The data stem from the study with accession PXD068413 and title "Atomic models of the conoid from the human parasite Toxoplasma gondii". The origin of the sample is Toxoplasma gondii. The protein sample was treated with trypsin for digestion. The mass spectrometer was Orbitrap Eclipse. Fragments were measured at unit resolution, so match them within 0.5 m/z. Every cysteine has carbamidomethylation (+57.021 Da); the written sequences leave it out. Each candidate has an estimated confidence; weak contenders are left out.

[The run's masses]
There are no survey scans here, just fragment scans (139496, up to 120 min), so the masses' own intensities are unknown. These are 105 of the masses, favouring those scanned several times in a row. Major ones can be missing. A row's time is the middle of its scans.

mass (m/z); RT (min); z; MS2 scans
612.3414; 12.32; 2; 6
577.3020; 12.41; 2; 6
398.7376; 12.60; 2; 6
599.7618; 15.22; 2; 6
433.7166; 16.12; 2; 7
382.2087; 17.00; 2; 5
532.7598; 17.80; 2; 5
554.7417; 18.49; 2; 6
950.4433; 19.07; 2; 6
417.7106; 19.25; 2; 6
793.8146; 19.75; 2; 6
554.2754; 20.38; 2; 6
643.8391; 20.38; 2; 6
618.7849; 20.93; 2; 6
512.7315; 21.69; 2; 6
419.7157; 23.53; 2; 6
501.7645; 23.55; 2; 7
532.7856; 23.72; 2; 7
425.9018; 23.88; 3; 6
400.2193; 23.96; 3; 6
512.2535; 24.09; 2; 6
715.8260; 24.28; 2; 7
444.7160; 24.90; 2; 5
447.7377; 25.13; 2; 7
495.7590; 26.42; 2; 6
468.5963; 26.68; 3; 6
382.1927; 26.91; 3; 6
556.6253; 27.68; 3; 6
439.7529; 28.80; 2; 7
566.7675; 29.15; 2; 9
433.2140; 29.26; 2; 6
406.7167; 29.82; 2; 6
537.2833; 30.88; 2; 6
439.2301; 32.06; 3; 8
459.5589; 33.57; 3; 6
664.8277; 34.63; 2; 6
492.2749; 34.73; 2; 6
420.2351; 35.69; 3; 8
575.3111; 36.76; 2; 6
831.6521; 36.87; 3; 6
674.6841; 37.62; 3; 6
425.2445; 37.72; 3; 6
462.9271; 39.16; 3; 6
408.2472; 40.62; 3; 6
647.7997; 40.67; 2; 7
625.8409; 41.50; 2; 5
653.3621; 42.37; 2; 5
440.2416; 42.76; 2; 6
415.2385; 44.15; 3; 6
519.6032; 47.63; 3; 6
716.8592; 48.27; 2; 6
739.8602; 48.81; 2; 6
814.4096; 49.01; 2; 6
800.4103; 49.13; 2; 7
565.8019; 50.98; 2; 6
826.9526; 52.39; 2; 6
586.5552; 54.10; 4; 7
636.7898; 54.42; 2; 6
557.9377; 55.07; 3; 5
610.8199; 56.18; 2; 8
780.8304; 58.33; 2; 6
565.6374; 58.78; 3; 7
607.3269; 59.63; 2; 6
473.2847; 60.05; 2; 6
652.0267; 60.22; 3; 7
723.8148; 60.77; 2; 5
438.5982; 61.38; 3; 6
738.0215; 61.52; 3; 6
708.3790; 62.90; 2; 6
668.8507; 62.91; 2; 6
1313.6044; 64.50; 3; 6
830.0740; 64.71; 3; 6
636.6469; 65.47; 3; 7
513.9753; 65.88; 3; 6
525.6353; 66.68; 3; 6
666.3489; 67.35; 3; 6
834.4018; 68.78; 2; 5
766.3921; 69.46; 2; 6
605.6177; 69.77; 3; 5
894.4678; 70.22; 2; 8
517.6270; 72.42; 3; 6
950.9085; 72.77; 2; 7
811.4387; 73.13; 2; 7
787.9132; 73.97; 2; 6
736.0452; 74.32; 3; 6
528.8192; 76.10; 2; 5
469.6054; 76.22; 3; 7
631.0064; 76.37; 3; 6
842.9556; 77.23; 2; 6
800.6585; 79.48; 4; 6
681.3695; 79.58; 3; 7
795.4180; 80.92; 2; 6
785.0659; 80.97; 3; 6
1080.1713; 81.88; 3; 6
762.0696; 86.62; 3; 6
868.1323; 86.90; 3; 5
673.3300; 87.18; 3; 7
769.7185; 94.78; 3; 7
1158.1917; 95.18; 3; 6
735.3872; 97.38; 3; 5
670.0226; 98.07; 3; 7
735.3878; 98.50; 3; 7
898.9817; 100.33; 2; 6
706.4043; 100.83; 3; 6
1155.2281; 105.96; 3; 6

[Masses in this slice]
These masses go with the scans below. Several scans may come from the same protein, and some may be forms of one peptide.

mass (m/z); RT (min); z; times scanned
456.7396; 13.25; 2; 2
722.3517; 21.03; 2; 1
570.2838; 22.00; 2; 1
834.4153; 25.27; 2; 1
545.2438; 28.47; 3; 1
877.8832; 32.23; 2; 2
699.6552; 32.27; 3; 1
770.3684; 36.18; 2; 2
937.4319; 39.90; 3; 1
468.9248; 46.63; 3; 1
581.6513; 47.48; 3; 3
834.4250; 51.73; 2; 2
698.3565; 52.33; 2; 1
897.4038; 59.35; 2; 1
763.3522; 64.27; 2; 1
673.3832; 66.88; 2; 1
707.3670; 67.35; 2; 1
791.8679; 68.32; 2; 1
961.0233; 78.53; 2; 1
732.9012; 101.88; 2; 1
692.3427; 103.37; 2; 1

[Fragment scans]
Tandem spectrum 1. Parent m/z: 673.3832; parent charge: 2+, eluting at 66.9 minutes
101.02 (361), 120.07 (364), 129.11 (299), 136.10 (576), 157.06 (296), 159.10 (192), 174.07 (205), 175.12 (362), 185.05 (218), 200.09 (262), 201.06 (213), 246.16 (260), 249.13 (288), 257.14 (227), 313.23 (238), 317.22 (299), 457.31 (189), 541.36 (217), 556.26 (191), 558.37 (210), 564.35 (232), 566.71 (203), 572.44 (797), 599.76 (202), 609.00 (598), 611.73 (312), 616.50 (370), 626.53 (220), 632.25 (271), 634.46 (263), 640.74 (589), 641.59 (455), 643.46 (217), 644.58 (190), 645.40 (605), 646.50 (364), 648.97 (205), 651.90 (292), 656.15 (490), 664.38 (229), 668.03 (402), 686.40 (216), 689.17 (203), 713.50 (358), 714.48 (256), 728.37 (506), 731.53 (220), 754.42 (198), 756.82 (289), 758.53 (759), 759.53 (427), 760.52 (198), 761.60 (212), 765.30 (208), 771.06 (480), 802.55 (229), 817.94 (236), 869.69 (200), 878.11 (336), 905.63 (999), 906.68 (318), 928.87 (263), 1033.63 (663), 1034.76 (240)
Peptide call: IAQQFLSQLAAR
P(correct): 99%
Source protein: WD domain, G-beta repeat-containing protein (TGME49_201710, S8F3F2)
Fragment annotation: 120.07 (imm(F)), 157.06 (y1-H2O or a2), 175.12 (y1), 185.05 (b2), 246.16 (y2), 313.23 (b3), 317.22 (y3), 541.36 (y5-NH3), 558.37 (y5), 645.40 (y6), 664.38 (precursor-H2O++), 758.53 (y7), 759.53 (y7 isotope), 905.63 (y8), 906.68 (y8 isotope), 1033.63 (y9), 1034.76 (y9 isotope)

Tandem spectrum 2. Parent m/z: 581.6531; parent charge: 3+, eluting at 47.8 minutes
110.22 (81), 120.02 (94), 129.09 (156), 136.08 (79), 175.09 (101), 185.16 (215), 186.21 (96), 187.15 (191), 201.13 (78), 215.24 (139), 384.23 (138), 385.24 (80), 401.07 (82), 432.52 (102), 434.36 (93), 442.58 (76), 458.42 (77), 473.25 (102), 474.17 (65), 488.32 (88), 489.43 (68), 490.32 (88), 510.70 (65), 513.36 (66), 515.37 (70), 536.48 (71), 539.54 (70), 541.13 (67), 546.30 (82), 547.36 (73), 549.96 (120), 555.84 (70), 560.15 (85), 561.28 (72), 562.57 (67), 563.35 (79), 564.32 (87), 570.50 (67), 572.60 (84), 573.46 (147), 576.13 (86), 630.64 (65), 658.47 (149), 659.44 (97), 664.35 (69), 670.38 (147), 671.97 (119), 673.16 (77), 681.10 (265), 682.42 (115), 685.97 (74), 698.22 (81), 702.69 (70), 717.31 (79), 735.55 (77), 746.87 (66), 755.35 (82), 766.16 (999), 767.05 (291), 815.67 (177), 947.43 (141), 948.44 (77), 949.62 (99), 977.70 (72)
Peptide call: no reliable match

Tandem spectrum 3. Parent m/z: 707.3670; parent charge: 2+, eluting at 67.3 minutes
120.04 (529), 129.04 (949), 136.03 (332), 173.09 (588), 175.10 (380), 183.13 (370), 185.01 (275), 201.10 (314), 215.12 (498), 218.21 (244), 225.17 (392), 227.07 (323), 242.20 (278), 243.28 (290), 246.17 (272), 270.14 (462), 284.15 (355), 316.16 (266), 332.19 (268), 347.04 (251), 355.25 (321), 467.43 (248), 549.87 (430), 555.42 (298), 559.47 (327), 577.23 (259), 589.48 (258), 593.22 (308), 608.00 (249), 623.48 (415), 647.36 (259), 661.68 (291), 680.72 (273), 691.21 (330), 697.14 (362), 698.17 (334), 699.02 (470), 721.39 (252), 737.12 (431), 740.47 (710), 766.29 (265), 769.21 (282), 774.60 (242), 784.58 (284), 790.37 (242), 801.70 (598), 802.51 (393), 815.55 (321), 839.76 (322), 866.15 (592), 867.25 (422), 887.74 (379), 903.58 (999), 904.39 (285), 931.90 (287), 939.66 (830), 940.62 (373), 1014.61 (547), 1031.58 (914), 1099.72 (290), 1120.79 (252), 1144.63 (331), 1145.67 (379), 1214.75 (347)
Peptide call: VGLLQYYTEEAK
P(correct): 99%
Source protein: Phosphotransferase enzyme family protein (TGME49_320630, A0A125YIW4)
Fragment annotation: 129.04 (a2 or y1-H2O), 136.03 (imm(Y)), 218.21 (y2), 242.20 (a3), 270.14 (b3), 347.04 (y3), 577.23 (y5), 740.47 (y6), 903.58 (y7), 904.39 (y7 isotope), 1031.58 (y8), 1144.63 (y9)

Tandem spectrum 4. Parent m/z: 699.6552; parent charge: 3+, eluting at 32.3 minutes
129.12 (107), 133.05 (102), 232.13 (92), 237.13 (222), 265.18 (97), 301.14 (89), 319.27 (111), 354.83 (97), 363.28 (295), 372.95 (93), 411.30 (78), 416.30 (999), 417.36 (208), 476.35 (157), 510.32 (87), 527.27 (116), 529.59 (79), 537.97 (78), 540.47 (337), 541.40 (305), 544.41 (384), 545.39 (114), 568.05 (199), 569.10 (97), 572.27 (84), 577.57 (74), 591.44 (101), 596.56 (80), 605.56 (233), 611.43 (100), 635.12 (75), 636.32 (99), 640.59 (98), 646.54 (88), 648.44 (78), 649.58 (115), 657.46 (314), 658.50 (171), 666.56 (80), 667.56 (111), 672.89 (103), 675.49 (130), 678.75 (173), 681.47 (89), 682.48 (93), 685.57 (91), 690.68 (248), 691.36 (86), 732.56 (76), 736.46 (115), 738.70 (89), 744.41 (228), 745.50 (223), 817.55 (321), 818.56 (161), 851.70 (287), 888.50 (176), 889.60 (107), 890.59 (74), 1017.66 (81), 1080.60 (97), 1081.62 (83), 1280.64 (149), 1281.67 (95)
Peptide call: VGHVM(ox)PVNDDEACLQPSGR
P(correct): 98%
Source protein: Glycosyl transferase (TGME49_318730, A0A125YMZ8)
Fragment annotation: 129.12 (a2), 232.13 (y2), 319.27 (y3), 416.30 (y4), 417.36 (y4 isotope), 540.47 (b5), 544.41 (y5), 545.39 (y5 isotope), 596.56 (b11-H2O++), 605.56 (b11++), 657.46 (y6), 658.50 (y6 isotope), 681.47 (y12++), 736.46 (b7), 817.55 (y7), 818.56 (y7 isotope), 888.50 (y8), 889.60 (y8 isotope), 1017.66 (y9), 1080.60 (b10), 1081.62 (b10 isotope), 1280.64 (b12), 1281.67 (b12 isotope)

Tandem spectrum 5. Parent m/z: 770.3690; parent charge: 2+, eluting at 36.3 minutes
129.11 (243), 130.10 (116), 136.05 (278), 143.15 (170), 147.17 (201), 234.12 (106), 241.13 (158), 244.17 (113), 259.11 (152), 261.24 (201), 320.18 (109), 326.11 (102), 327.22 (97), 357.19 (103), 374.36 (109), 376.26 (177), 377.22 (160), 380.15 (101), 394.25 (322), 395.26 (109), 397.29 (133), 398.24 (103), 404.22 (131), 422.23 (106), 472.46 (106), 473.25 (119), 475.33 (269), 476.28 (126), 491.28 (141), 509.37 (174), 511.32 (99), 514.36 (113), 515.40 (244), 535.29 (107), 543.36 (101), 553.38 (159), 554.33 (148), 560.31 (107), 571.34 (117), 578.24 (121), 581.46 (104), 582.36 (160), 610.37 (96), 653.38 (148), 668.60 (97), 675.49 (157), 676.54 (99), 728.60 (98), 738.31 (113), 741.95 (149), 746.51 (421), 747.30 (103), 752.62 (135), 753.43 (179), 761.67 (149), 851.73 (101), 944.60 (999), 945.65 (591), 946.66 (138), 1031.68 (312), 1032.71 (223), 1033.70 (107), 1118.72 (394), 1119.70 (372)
Peptide call: GGSGYSSPGDSITINK
P(correct): 99%
Source protein: Glycosyl transferase (TGME49_318730, A0A125YMZ8)
Fragment annotation: 129.11 (y1-H2O), 136.05 (imm(Y)), 147.17 (y1), 241.13 (b4-H2O), 244.17 (y2-NH3), 259.11 (b4), 261.24 (y2), 374.36 (y3), 394.25 (a5), 404.22 (b5-H2O), 422.23 (b5), 475.33 (y4), 491.28 (b6-H2O), 509.37 (b6), 578.24 (b7-H2O), 675.49 (y6), 741.95 (y15++), 761.67 (precursor-H2O++), 944.60 (y9), 945.65 (y9 isotope), 1031.68 (y10), 1032.71 (y10 isotope), 1118.72 (y11)

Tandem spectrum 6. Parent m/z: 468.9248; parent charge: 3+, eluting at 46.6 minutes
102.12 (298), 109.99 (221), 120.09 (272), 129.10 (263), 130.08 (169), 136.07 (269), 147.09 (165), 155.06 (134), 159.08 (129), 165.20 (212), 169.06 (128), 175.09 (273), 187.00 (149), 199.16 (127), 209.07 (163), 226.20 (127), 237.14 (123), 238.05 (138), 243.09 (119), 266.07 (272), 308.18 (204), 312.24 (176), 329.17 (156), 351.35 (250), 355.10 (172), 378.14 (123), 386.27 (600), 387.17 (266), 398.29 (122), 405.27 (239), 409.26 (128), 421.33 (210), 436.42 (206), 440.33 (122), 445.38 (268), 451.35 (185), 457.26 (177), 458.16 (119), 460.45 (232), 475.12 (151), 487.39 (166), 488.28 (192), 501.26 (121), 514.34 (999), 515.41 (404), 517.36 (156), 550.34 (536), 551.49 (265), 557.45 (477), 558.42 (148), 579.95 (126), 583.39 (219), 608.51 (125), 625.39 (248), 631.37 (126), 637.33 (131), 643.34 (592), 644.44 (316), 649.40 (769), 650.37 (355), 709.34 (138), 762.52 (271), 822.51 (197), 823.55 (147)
Peptide call: VHALEVLEGAGPGR
P(correct): 99%
Source protein: Glycosyl transferase (TGME49_318730, A0A125YMZ8)
Fragment annotation: 175.09 (y1), 237.14 (b2), 308.18 (b3), 312.24 (y3-NH3), 329.17 (y3), 386.27 (y4), 421.33 (b4), 457.26 (y5), 514.34 (y6), 515.41 (y6 isotope), 550.34 (b5), 551.49 (b5 isotope), 631.37 (b6-H2O), 643.34 (y7), 644.44 (y7 isotope), 649.40 (b6), 650.37 (b6 isotope), 762.52 (b7)

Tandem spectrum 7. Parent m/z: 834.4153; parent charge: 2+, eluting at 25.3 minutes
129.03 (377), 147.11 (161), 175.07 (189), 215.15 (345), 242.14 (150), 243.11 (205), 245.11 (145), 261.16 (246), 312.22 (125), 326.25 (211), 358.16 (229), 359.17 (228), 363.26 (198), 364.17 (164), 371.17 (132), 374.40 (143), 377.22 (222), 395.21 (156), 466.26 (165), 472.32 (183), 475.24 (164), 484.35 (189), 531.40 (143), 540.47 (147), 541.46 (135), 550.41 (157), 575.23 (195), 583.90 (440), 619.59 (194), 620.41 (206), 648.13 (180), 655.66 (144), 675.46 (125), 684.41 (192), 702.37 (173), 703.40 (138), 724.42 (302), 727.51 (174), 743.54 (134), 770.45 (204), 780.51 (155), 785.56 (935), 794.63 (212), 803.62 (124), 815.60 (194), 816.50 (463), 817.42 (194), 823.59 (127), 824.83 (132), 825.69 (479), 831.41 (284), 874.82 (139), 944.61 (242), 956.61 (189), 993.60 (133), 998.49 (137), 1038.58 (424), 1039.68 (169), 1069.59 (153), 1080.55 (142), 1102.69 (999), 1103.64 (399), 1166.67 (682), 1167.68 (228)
Relative to scan 5, the neutral mass is about 128.09 Da heavier. Shared peaks include that scan's y1, y2, y3, y4, y6 and y9. Shifted by that mass: scan 5's b5 to 550.41 (b6 here).
Peptide call: KGGSGYSSPGDSITINK
P(correct): 98%
Source protein: Glycosyl transferase (TGME49_318730, A0A125YMZ8)
Fragment annotation: 129.03 (y1-H2O), 147.11 (y1), 215.15 (a3), 243.11 (b3), 261.16 (y2), 312.22 (b4-H2O), 374.40 (y3), 475.24 (y4), 550.41 (b6), 620.41 (b7-NH3), 675.46 (y6), 724.42 (b8), 770.45 (y16++), 825.69 (precursor-H2O++), 944.61 (y9), 993.60 (b11), 1080.55 (b12)

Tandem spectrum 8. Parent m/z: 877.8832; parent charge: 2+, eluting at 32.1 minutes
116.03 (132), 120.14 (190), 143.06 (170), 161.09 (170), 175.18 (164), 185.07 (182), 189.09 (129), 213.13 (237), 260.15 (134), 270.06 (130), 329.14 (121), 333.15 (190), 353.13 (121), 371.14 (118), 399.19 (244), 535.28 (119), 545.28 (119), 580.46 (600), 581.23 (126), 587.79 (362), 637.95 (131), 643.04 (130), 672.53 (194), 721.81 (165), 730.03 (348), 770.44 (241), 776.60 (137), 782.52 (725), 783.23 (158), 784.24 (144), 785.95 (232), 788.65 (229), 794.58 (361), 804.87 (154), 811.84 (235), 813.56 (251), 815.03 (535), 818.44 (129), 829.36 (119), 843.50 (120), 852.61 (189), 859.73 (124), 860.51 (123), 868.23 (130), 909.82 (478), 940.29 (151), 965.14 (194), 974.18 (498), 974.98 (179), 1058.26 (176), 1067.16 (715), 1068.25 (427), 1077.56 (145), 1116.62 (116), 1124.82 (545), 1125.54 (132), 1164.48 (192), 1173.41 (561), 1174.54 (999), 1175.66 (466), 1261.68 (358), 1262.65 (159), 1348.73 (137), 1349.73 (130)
Peptide call: GSDFSSPSLNNNSDASR
P(correct): 99%
Source protein: Glycosyl transferase (TGME49_318730, A0A125YMZ8)
Fragment annotation: 120.14 (imm(F)), 175.18 (y1), 260.15 (b3), 333.15 (y3), 535.28 (y5), 587.79 (y11++), 1077.56 (y10), 1174.54 (y11), 1175.66 (y11 isotope), 1261.68 (y12), 1262.65 (y12 isotope), 1348.73 (y13), 1349.73 (y13 isotope)

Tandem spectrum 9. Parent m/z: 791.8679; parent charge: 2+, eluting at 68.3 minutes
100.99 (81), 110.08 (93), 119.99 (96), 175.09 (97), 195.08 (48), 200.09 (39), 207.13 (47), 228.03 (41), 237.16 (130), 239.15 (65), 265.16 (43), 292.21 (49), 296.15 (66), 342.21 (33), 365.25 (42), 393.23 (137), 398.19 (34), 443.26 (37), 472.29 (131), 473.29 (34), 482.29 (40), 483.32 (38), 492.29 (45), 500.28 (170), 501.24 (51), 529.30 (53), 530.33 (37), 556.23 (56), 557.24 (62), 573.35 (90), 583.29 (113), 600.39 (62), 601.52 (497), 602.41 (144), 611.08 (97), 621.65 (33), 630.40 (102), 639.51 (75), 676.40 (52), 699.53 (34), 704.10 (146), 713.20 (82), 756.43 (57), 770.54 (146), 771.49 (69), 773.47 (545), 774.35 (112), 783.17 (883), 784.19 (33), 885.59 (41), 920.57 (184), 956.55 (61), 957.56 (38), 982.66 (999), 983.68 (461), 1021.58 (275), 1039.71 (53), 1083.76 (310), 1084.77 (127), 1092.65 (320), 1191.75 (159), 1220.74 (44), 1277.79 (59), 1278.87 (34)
Peptide call: unknown

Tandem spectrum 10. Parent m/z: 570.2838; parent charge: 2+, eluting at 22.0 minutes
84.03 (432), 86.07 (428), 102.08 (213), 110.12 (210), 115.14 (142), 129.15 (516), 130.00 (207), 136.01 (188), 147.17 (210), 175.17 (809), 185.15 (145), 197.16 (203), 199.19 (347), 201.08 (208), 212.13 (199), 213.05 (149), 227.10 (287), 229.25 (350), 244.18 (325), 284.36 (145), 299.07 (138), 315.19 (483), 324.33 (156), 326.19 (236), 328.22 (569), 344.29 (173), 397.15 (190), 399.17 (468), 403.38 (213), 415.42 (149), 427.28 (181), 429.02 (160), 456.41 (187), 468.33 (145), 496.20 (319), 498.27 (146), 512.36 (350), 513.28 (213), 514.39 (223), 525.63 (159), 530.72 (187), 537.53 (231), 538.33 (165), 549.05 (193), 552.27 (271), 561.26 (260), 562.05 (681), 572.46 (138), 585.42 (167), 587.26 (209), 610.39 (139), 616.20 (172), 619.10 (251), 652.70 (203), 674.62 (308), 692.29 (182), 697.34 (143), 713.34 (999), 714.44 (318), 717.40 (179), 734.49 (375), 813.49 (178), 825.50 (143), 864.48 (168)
Peptide call: TPEVPGEDPAK
P(correct): 99%
Source protein: Uncharacterized protein (TGME49_229280, A0A125YR64)
Fragment annotation: 129.15 (y1-H2O), 147.17 (y1), 199.19 (b2), 201.08 (y2-NH3), 315.19 (y3), 328.22 (b3), 427.28 (b4), 561.26 (precursor-H2O++), 616.20 (y6), 692.29 (b7-H2O), 713.34 (y7), 714.44 (y7 isotope), 825.50 (b8)

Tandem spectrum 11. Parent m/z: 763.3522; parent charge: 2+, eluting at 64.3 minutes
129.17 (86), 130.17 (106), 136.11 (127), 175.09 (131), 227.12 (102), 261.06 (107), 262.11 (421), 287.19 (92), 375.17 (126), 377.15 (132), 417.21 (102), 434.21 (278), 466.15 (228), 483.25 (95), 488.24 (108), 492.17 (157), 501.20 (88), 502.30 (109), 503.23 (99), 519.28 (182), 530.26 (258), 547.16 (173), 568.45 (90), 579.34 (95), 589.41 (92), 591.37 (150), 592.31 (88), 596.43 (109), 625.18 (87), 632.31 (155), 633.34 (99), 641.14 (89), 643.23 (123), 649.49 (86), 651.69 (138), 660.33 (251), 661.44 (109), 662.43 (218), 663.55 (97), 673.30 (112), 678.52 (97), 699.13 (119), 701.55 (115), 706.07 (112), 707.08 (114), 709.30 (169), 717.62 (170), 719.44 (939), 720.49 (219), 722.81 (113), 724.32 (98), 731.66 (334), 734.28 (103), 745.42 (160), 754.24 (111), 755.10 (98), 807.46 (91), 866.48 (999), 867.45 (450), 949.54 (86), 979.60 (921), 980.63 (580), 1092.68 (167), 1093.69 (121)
Peptide call: GDNM(ox)ILFGAVDDSR
P(correct): 99%
Source protein: U6 snRNA-associated Sm-like protein LSm1 (LSM1, A0A125YPL3)
Fragment annotation: 175.09 (y1), 262.11 (y2), 287.19 (b3), 377.15 (y3), 417.21 (b4-NH3), 434.21 (b4), 492.17 (y4), 519.28 (a5), 530.26 (b5-NH3), 547.16 (b5 or y10++), 591.37 (y5), 632.31 (a6), 660.33 (b6), 661.44 (b6 isotope), 662.43 (y6), 663.55 (y6 isotope), 719.44 (y7), 720.49 (y7 isotope), 807.46 (b7), 866.48 (y8), 867.45 (y8 isotope), 979.60 (y9), 980.63 (y9 isotope), 1092.68 (y10), 1093.69 (y10 isotope)

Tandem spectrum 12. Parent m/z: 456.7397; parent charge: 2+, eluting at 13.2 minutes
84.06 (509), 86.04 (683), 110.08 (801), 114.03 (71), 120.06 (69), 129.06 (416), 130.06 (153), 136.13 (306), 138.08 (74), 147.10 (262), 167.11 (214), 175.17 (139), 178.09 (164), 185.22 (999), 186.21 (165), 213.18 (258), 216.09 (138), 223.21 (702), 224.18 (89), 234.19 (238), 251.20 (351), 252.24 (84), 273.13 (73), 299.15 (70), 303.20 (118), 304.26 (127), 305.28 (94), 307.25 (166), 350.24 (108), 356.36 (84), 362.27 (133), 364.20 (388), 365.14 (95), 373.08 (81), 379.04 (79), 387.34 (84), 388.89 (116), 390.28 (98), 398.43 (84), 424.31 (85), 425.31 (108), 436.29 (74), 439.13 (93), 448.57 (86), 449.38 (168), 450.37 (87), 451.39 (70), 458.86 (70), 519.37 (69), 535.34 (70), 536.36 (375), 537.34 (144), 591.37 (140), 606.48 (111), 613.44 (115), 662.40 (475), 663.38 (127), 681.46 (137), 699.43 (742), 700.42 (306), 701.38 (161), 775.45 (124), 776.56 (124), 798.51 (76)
Peptide call: HIAGGIGCK
P(correct): 99%
Source protein: Glycosyl transferase (TGME49_318730, A0A125YMZ8)
Fragment annotation: 86.04 (imm(L/I)), 129.06 (y1-H2O), 147.10 (y1), 223.21 (a2), 251.20 (b2), 304.26 (b3-H2O), 307.25 (y2), 364.20 (y3), 365.14 (y3 isotope), 436.29 (b5), 591.37 (y6), 606.48 (b7), 662.40 (y7), 663.38 (y7 isotope), 775.45 (y8)

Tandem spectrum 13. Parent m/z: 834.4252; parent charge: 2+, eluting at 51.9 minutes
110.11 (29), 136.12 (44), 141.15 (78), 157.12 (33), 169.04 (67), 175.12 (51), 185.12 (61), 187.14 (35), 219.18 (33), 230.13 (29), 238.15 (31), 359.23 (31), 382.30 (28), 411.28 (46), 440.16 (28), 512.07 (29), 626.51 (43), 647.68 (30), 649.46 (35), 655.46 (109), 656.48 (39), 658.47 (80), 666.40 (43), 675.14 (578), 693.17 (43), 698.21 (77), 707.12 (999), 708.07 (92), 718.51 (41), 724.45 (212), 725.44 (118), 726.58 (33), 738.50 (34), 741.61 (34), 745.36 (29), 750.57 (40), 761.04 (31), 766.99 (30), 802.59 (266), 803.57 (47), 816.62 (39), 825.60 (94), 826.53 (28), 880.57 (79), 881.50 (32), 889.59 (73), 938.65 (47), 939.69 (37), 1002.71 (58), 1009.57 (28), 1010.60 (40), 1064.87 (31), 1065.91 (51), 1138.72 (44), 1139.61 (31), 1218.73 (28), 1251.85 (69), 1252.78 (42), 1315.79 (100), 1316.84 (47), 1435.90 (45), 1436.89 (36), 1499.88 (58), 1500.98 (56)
Peptide call: APSPPTDLSM(ox)PQALAR
P(correct): 99%
Source protein: Glycosyl transferase (TGME49_318730, A0A125YMZ8)
Fragment annotation: 141.15 (a2), 157.12 (y1-H2O), 175.12 (y1), 238.15 (b3-H2O), 359.23 (y3), 655.46 (y6), 656.48 (y6 isotope), 658.47 (y12++), 666.40 (b7), 707.12 (y13++), 750.57 (y14++), 802.59 (y7), 803.57 (y7 isotope), 825.60 (precursor-H2O++), 889.59 (y8), 1002.71 (y9), 1218.73 (y11), 1315.79 (y12), 1316.84 (y12 isotope), 1499.88 (y14), 1500.98 (y14 isotope)

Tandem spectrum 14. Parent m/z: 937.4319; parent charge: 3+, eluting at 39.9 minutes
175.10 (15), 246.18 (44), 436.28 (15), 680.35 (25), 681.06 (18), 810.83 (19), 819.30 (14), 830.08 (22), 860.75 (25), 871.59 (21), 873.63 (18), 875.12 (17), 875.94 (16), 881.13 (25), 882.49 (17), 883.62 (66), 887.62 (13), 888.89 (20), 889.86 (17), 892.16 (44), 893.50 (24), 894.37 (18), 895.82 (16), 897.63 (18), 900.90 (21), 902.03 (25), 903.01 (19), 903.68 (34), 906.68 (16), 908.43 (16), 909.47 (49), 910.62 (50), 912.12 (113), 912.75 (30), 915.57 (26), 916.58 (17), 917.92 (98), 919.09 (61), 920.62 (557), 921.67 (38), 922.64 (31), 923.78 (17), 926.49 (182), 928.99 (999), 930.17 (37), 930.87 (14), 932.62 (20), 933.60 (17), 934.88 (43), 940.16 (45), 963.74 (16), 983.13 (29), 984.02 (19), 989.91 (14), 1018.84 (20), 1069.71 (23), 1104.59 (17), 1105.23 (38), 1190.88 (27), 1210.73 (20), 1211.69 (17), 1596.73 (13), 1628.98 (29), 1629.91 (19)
Peptide call: SGASQTAATASPALADEASSGGENKDFNR
P(correct): 90%
Source protein: Glyoxalase family protein (TGME49_240430, S8FAL5)
Fragment annotation: 915.57 (b11-H2O), 916.58 (b11-H2O isotope), 983.13 (y19++), 1190.88 (y24++), 1596.73 (y15)

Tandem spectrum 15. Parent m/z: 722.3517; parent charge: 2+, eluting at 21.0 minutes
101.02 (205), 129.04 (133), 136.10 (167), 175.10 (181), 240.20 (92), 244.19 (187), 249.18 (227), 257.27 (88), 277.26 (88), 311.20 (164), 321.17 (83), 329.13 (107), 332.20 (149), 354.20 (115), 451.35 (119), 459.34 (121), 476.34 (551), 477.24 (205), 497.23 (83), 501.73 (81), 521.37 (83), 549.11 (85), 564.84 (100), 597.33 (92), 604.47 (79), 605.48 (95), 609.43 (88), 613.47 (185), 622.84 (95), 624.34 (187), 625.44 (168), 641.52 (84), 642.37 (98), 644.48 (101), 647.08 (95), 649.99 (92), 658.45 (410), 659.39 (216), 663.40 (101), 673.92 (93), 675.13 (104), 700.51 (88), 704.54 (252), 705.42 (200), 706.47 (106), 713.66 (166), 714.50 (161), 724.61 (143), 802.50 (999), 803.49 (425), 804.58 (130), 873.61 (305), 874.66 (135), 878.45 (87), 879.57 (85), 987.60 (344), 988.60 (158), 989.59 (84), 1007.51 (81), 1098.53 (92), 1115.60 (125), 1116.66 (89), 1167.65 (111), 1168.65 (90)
Peptide call: EAQQNAPTQPGFR
P(correct): 99%
Source protein: Uncharacterized protein (TGME49_229280, A0A125YR64)
Fragment annotation: 175.10 (y1), 311.20 (b3-H2O), 329.13 (b3), 459.34 (y4-NH3), 476.34 (y4), 477.24 (y4 isotope), 604.47 (y5), 624.34 (b6-H2O), 642.37 (b6), 705.42 (y6), 706.47 (y6 isotope), 713.66 (precursor-H2O++), 802.50 (y7), 803.49 (y7 isotope), 873.61 (y8), 874.66 (y8 isotope), 987.60 (y9), 988.60 (y9 isotope), 1115.60 (y10), 1116.66 (y10 isotope)

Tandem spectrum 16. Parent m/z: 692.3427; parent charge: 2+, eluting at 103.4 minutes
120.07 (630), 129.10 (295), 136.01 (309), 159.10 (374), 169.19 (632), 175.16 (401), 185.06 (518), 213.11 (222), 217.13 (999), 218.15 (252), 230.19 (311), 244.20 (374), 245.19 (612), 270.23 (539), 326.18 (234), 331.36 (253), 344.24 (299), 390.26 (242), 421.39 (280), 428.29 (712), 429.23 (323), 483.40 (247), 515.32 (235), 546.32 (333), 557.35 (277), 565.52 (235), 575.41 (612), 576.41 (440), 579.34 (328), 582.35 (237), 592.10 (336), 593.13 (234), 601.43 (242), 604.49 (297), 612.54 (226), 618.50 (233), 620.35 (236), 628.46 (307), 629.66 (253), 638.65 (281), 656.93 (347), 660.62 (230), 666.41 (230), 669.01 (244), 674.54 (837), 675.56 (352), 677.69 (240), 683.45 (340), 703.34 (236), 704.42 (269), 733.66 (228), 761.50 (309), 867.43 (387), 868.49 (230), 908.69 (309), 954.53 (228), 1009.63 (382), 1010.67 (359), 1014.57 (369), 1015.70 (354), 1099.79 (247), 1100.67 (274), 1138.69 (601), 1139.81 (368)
Peptide call: not identified

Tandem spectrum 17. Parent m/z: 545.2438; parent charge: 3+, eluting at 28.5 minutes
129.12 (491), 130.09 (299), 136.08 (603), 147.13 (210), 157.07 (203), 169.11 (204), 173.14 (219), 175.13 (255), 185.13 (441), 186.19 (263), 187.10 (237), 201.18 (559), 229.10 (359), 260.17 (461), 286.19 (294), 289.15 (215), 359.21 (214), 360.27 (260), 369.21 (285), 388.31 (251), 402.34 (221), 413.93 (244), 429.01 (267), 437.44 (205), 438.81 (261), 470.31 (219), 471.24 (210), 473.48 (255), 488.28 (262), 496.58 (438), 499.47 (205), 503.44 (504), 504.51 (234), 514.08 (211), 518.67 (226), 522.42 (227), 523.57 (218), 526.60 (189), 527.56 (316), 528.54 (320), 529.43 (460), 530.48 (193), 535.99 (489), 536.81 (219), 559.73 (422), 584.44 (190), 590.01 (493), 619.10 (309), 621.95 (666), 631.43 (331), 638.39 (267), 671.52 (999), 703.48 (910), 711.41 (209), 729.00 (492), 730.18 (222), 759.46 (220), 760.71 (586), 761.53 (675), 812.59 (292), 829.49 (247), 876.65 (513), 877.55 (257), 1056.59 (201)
Peptide call: not identified

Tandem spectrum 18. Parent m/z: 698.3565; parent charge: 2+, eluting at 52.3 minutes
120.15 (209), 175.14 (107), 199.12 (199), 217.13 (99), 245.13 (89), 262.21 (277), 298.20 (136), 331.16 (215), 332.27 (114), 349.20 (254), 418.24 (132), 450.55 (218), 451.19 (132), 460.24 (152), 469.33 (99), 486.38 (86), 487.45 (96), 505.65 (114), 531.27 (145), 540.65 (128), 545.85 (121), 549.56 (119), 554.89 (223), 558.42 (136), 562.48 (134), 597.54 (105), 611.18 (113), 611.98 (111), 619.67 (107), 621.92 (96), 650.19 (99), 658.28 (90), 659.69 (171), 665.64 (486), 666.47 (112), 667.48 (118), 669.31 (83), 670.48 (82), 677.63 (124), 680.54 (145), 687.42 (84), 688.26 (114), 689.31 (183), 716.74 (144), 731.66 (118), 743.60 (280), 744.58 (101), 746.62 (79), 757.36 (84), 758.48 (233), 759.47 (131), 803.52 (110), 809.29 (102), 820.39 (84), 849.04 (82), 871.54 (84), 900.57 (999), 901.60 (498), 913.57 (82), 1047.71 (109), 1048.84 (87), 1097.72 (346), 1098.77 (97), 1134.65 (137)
Peptide call: FNSFPSSAAAAVAR
P(correct): 99%
Source protein: WD domain, G-beta repeat-containing protein (TGME49_201710, S8F3F2)
Fragment annotation: 175.14 (y1), 245.13 (b2-NH3), 262.21 (b2), 331.16 (b3-H2O), 349.20 (b3), 469.33 (y5-H2O), 487.45 (y5), 558.42 (y6), 689.31 (precursor-H2O++), 803.52 (y9), 820.39 (b8-H2O), 900.57 (y10), 901.60 (y10 isotope), 1047.71 (y11), 1048.84 (y11 isotope), 1134.65 (y12)

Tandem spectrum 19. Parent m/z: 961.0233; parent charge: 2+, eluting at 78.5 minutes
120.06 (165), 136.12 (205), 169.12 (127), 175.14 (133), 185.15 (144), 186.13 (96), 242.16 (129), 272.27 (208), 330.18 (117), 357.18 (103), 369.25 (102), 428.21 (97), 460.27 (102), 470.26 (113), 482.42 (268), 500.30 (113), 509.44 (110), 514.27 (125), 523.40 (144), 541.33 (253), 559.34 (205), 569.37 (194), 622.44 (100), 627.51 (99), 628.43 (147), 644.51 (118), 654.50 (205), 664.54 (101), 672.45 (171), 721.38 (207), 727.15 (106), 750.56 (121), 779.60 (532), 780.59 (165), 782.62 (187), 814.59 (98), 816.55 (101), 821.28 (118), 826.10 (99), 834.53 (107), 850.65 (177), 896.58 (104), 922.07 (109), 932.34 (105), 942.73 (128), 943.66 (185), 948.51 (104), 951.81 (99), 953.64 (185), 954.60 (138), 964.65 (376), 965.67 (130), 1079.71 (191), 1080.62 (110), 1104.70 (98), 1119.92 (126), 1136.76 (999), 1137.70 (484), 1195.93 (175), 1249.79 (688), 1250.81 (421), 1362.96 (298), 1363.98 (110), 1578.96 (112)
Peptide call: LAGTSEILGDNAPLSPLPR
P(correct): 99%
Source protein: Uncharacterized protein (TGME49_229280, A0A125YR64)
Fragment annotation: 175.14 (y1), 185.15 (b2), 242.16 (b3), 272.27 (y2), 482.42 (y4), 541.33 (b6-H2O), 559.34 (b6), 569.37 (y5), 644.51 (a7), 654.50 (b7-H2O), 664.54 (y6-H2O), 672.45 (b7), 779.60 (y7), 780.59 (y7 isotope), 814.59 (a9), 850.65 (y8), 964.65 (y9), 965.67 (y9 isotope), 1079.71 (y10), 1080.62 (y10 isotope), 1136.76 (y11), 1137.70 (y11 isotope), 1249.79 (y12), 1250.81 (y12 isotope), 1362.96 (y13), 1363.98 (y13 isotope), 1578.96 (y15)

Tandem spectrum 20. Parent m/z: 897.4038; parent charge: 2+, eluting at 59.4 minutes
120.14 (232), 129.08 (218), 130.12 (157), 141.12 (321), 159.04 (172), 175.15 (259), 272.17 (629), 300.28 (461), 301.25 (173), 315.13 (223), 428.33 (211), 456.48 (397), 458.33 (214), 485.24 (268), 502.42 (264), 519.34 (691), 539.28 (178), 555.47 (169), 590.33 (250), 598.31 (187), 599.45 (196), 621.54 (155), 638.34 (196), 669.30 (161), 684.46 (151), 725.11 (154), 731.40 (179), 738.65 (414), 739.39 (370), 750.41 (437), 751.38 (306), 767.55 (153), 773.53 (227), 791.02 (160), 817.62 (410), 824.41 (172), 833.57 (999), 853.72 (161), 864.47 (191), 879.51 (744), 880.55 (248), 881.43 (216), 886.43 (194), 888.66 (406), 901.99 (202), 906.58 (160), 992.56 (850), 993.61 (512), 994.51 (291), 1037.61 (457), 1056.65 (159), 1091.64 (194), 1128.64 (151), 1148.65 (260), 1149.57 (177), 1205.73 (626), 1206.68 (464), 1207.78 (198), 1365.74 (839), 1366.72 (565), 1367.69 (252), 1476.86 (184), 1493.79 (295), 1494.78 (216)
Peptide call: LWQCGGVLECAPCSR via the M+1 peak
P(correct): 99%
Source protein: Glycosyl transferase (TGME49_318730, A0A125YMZ8)
Fragment annotation: 175.15 (y1), 272.17 (a2), 300.28 (b2), 428.33 (b3), 502.42 (y4-NH3), 519.34 (y4), 590.33 (y5), 684.46 (b6-H2O), 750.41 (y6), 773.53 (a7), 879.51 (y7), 880.55 (y7 isotope), 992.56 (y8), 993.61 (y8 isotope), 1091.64 (y9), 1148.65 (y10), 1149.57 (y10 isotope), 1205.73 (y11), 1206.68 (y11 isotope), 1365.74 (y12), 1366.72 (y12 isotope), 1493.79 (y13), 1494.78 (y13 isotope)

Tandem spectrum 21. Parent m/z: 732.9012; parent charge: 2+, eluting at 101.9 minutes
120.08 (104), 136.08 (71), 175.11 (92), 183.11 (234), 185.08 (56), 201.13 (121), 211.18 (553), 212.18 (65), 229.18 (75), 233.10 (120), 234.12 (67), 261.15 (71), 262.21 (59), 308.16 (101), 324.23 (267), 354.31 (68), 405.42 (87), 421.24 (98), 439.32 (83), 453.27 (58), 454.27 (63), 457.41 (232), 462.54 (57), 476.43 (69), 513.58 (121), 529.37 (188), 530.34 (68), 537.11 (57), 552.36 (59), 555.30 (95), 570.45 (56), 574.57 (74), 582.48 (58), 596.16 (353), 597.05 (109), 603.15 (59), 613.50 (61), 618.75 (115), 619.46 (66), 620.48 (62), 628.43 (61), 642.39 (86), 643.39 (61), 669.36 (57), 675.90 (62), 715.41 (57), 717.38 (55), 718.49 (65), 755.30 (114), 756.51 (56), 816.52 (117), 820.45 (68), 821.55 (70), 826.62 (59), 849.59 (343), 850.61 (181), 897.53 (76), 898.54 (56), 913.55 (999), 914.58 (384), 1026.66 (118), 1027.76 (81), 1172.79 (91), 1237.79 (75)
Peptide call: EVPLLPFSFM(ox)IR
P(correct): 99%
Source protein: Pescadillo homolog (TGME49_239790, A0A125YHE3)
Fragment annotation: 120.08 (imm(F)), 175.11 (y1), 201.13 (a2), 211.18 (b2-H2O), 229.18 (b2), 308.16 (b3-H2O), 421.24 (b4-H2O), 439.32 (b4), 457.41 (y7++), 552.36 (b5), 570.45 (y9++), 582.48 (y4), 669.36 (y5), 816.52 (y6), 913.55 (y7), 914.58 (y7 isotope), 1026.66 (y8), 1027.76 (y8 isotope)

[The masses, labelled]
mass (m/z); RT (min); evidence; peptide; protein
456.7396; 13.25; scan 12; HIAGGIGCK; Glycosyl transferase (A0A125YMZ8)
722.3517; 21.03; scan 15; EAQQNAPTQPGFR; Uncharacterized protein (A0A125YR64)
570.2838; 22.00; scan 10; TPEVPGEDPAK; Uncharacterized protein (A0A125YR64)
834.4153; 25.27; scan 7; KGGSGYSSPGDSITINK; Glycosyl transferase (A0A125YMZ8)
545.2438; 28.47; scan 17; unknown; -
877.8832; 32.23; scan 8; GSDFSSPSLNNNSDASR; Glycosyl transferase (A0A125YMZ8)
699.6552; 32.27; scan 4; VGHVM(ox)PVNDDEACLQPSGR; Glycosyl transferase (A0A125YMZ8)
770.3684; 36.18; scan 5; GGSGYSSPGDSITINK; Glycosyl transferase (A0A125YMZ8)
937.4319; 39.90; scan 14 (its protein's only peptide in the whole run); SGASQTAATASPALADEASSGGENKDFNR; Glyoxalase family protein (S8FAL5) (rests on one peptide)
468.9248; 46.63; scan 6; VHALEVLEGAGPGR; Glycosyl transferase (A0A125YMZ8)
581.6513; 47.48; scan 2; unknown; -
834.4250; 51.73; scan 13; APSPPTDLSM(ox)PQALAR; Glycosyl transferase (A0A125YMZ8)
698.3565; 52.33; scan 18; FNSFPSSAAAAVAR; WD domain, G-beta repeat-containing protein (S8F3F2)
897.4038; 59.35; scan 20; LWQCGGVLECAPCSR via the M+1 peak; Glycosyl transferase (A0A125YMZ8)
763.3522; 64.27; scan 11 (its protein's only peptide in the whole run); GDNM(ox)ILFGAVDDSR; LSM1 (rests on one peptide)
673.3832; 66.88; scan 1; IAQQFLSQLAAR; WD domain, G-beta repeat-containing protein (S8F3F2)
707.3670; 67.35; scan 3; VGLLQYYTEEAK; Phosphotransferase enzyme family protein (A0A125YIW4)
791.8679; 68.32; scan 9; unknown; -
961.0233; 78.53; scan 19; LAGTSEILGDNAPLSPLPR; Uncharacterized protein (A0A125YR64)
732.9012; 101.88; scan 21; EVPLLPFSFM(ox)IR; Pescadillo homolog (A0A125YHE3)
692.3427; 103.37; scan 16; unknown; -

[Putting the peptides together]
- Scans 1 and 18: 2 peptides of WD domain, G-beta repeat-containing protein (TGME49_201710, S8F3F2). These scans cover residues 99-110 and 296-309 of its 555 residues.
- Scans 4, 5, 6, 7, 8, 12, 13 and 20: 8 peptides of Glycosyl transferase (TGME49_318730, A0A125YMZ8). These scans cover residues 52-68, 96-109, 127-142, 315-323, 397-411, 418-434 and 544-562 of its 635 residues.
- Scans 10, 15 and 19: 3 peptides of Uncharacterized protein (TGME49_229280, A0A125YR64). These scans cover residues 122-134, 138-148 and 355-373 of its 709 residues.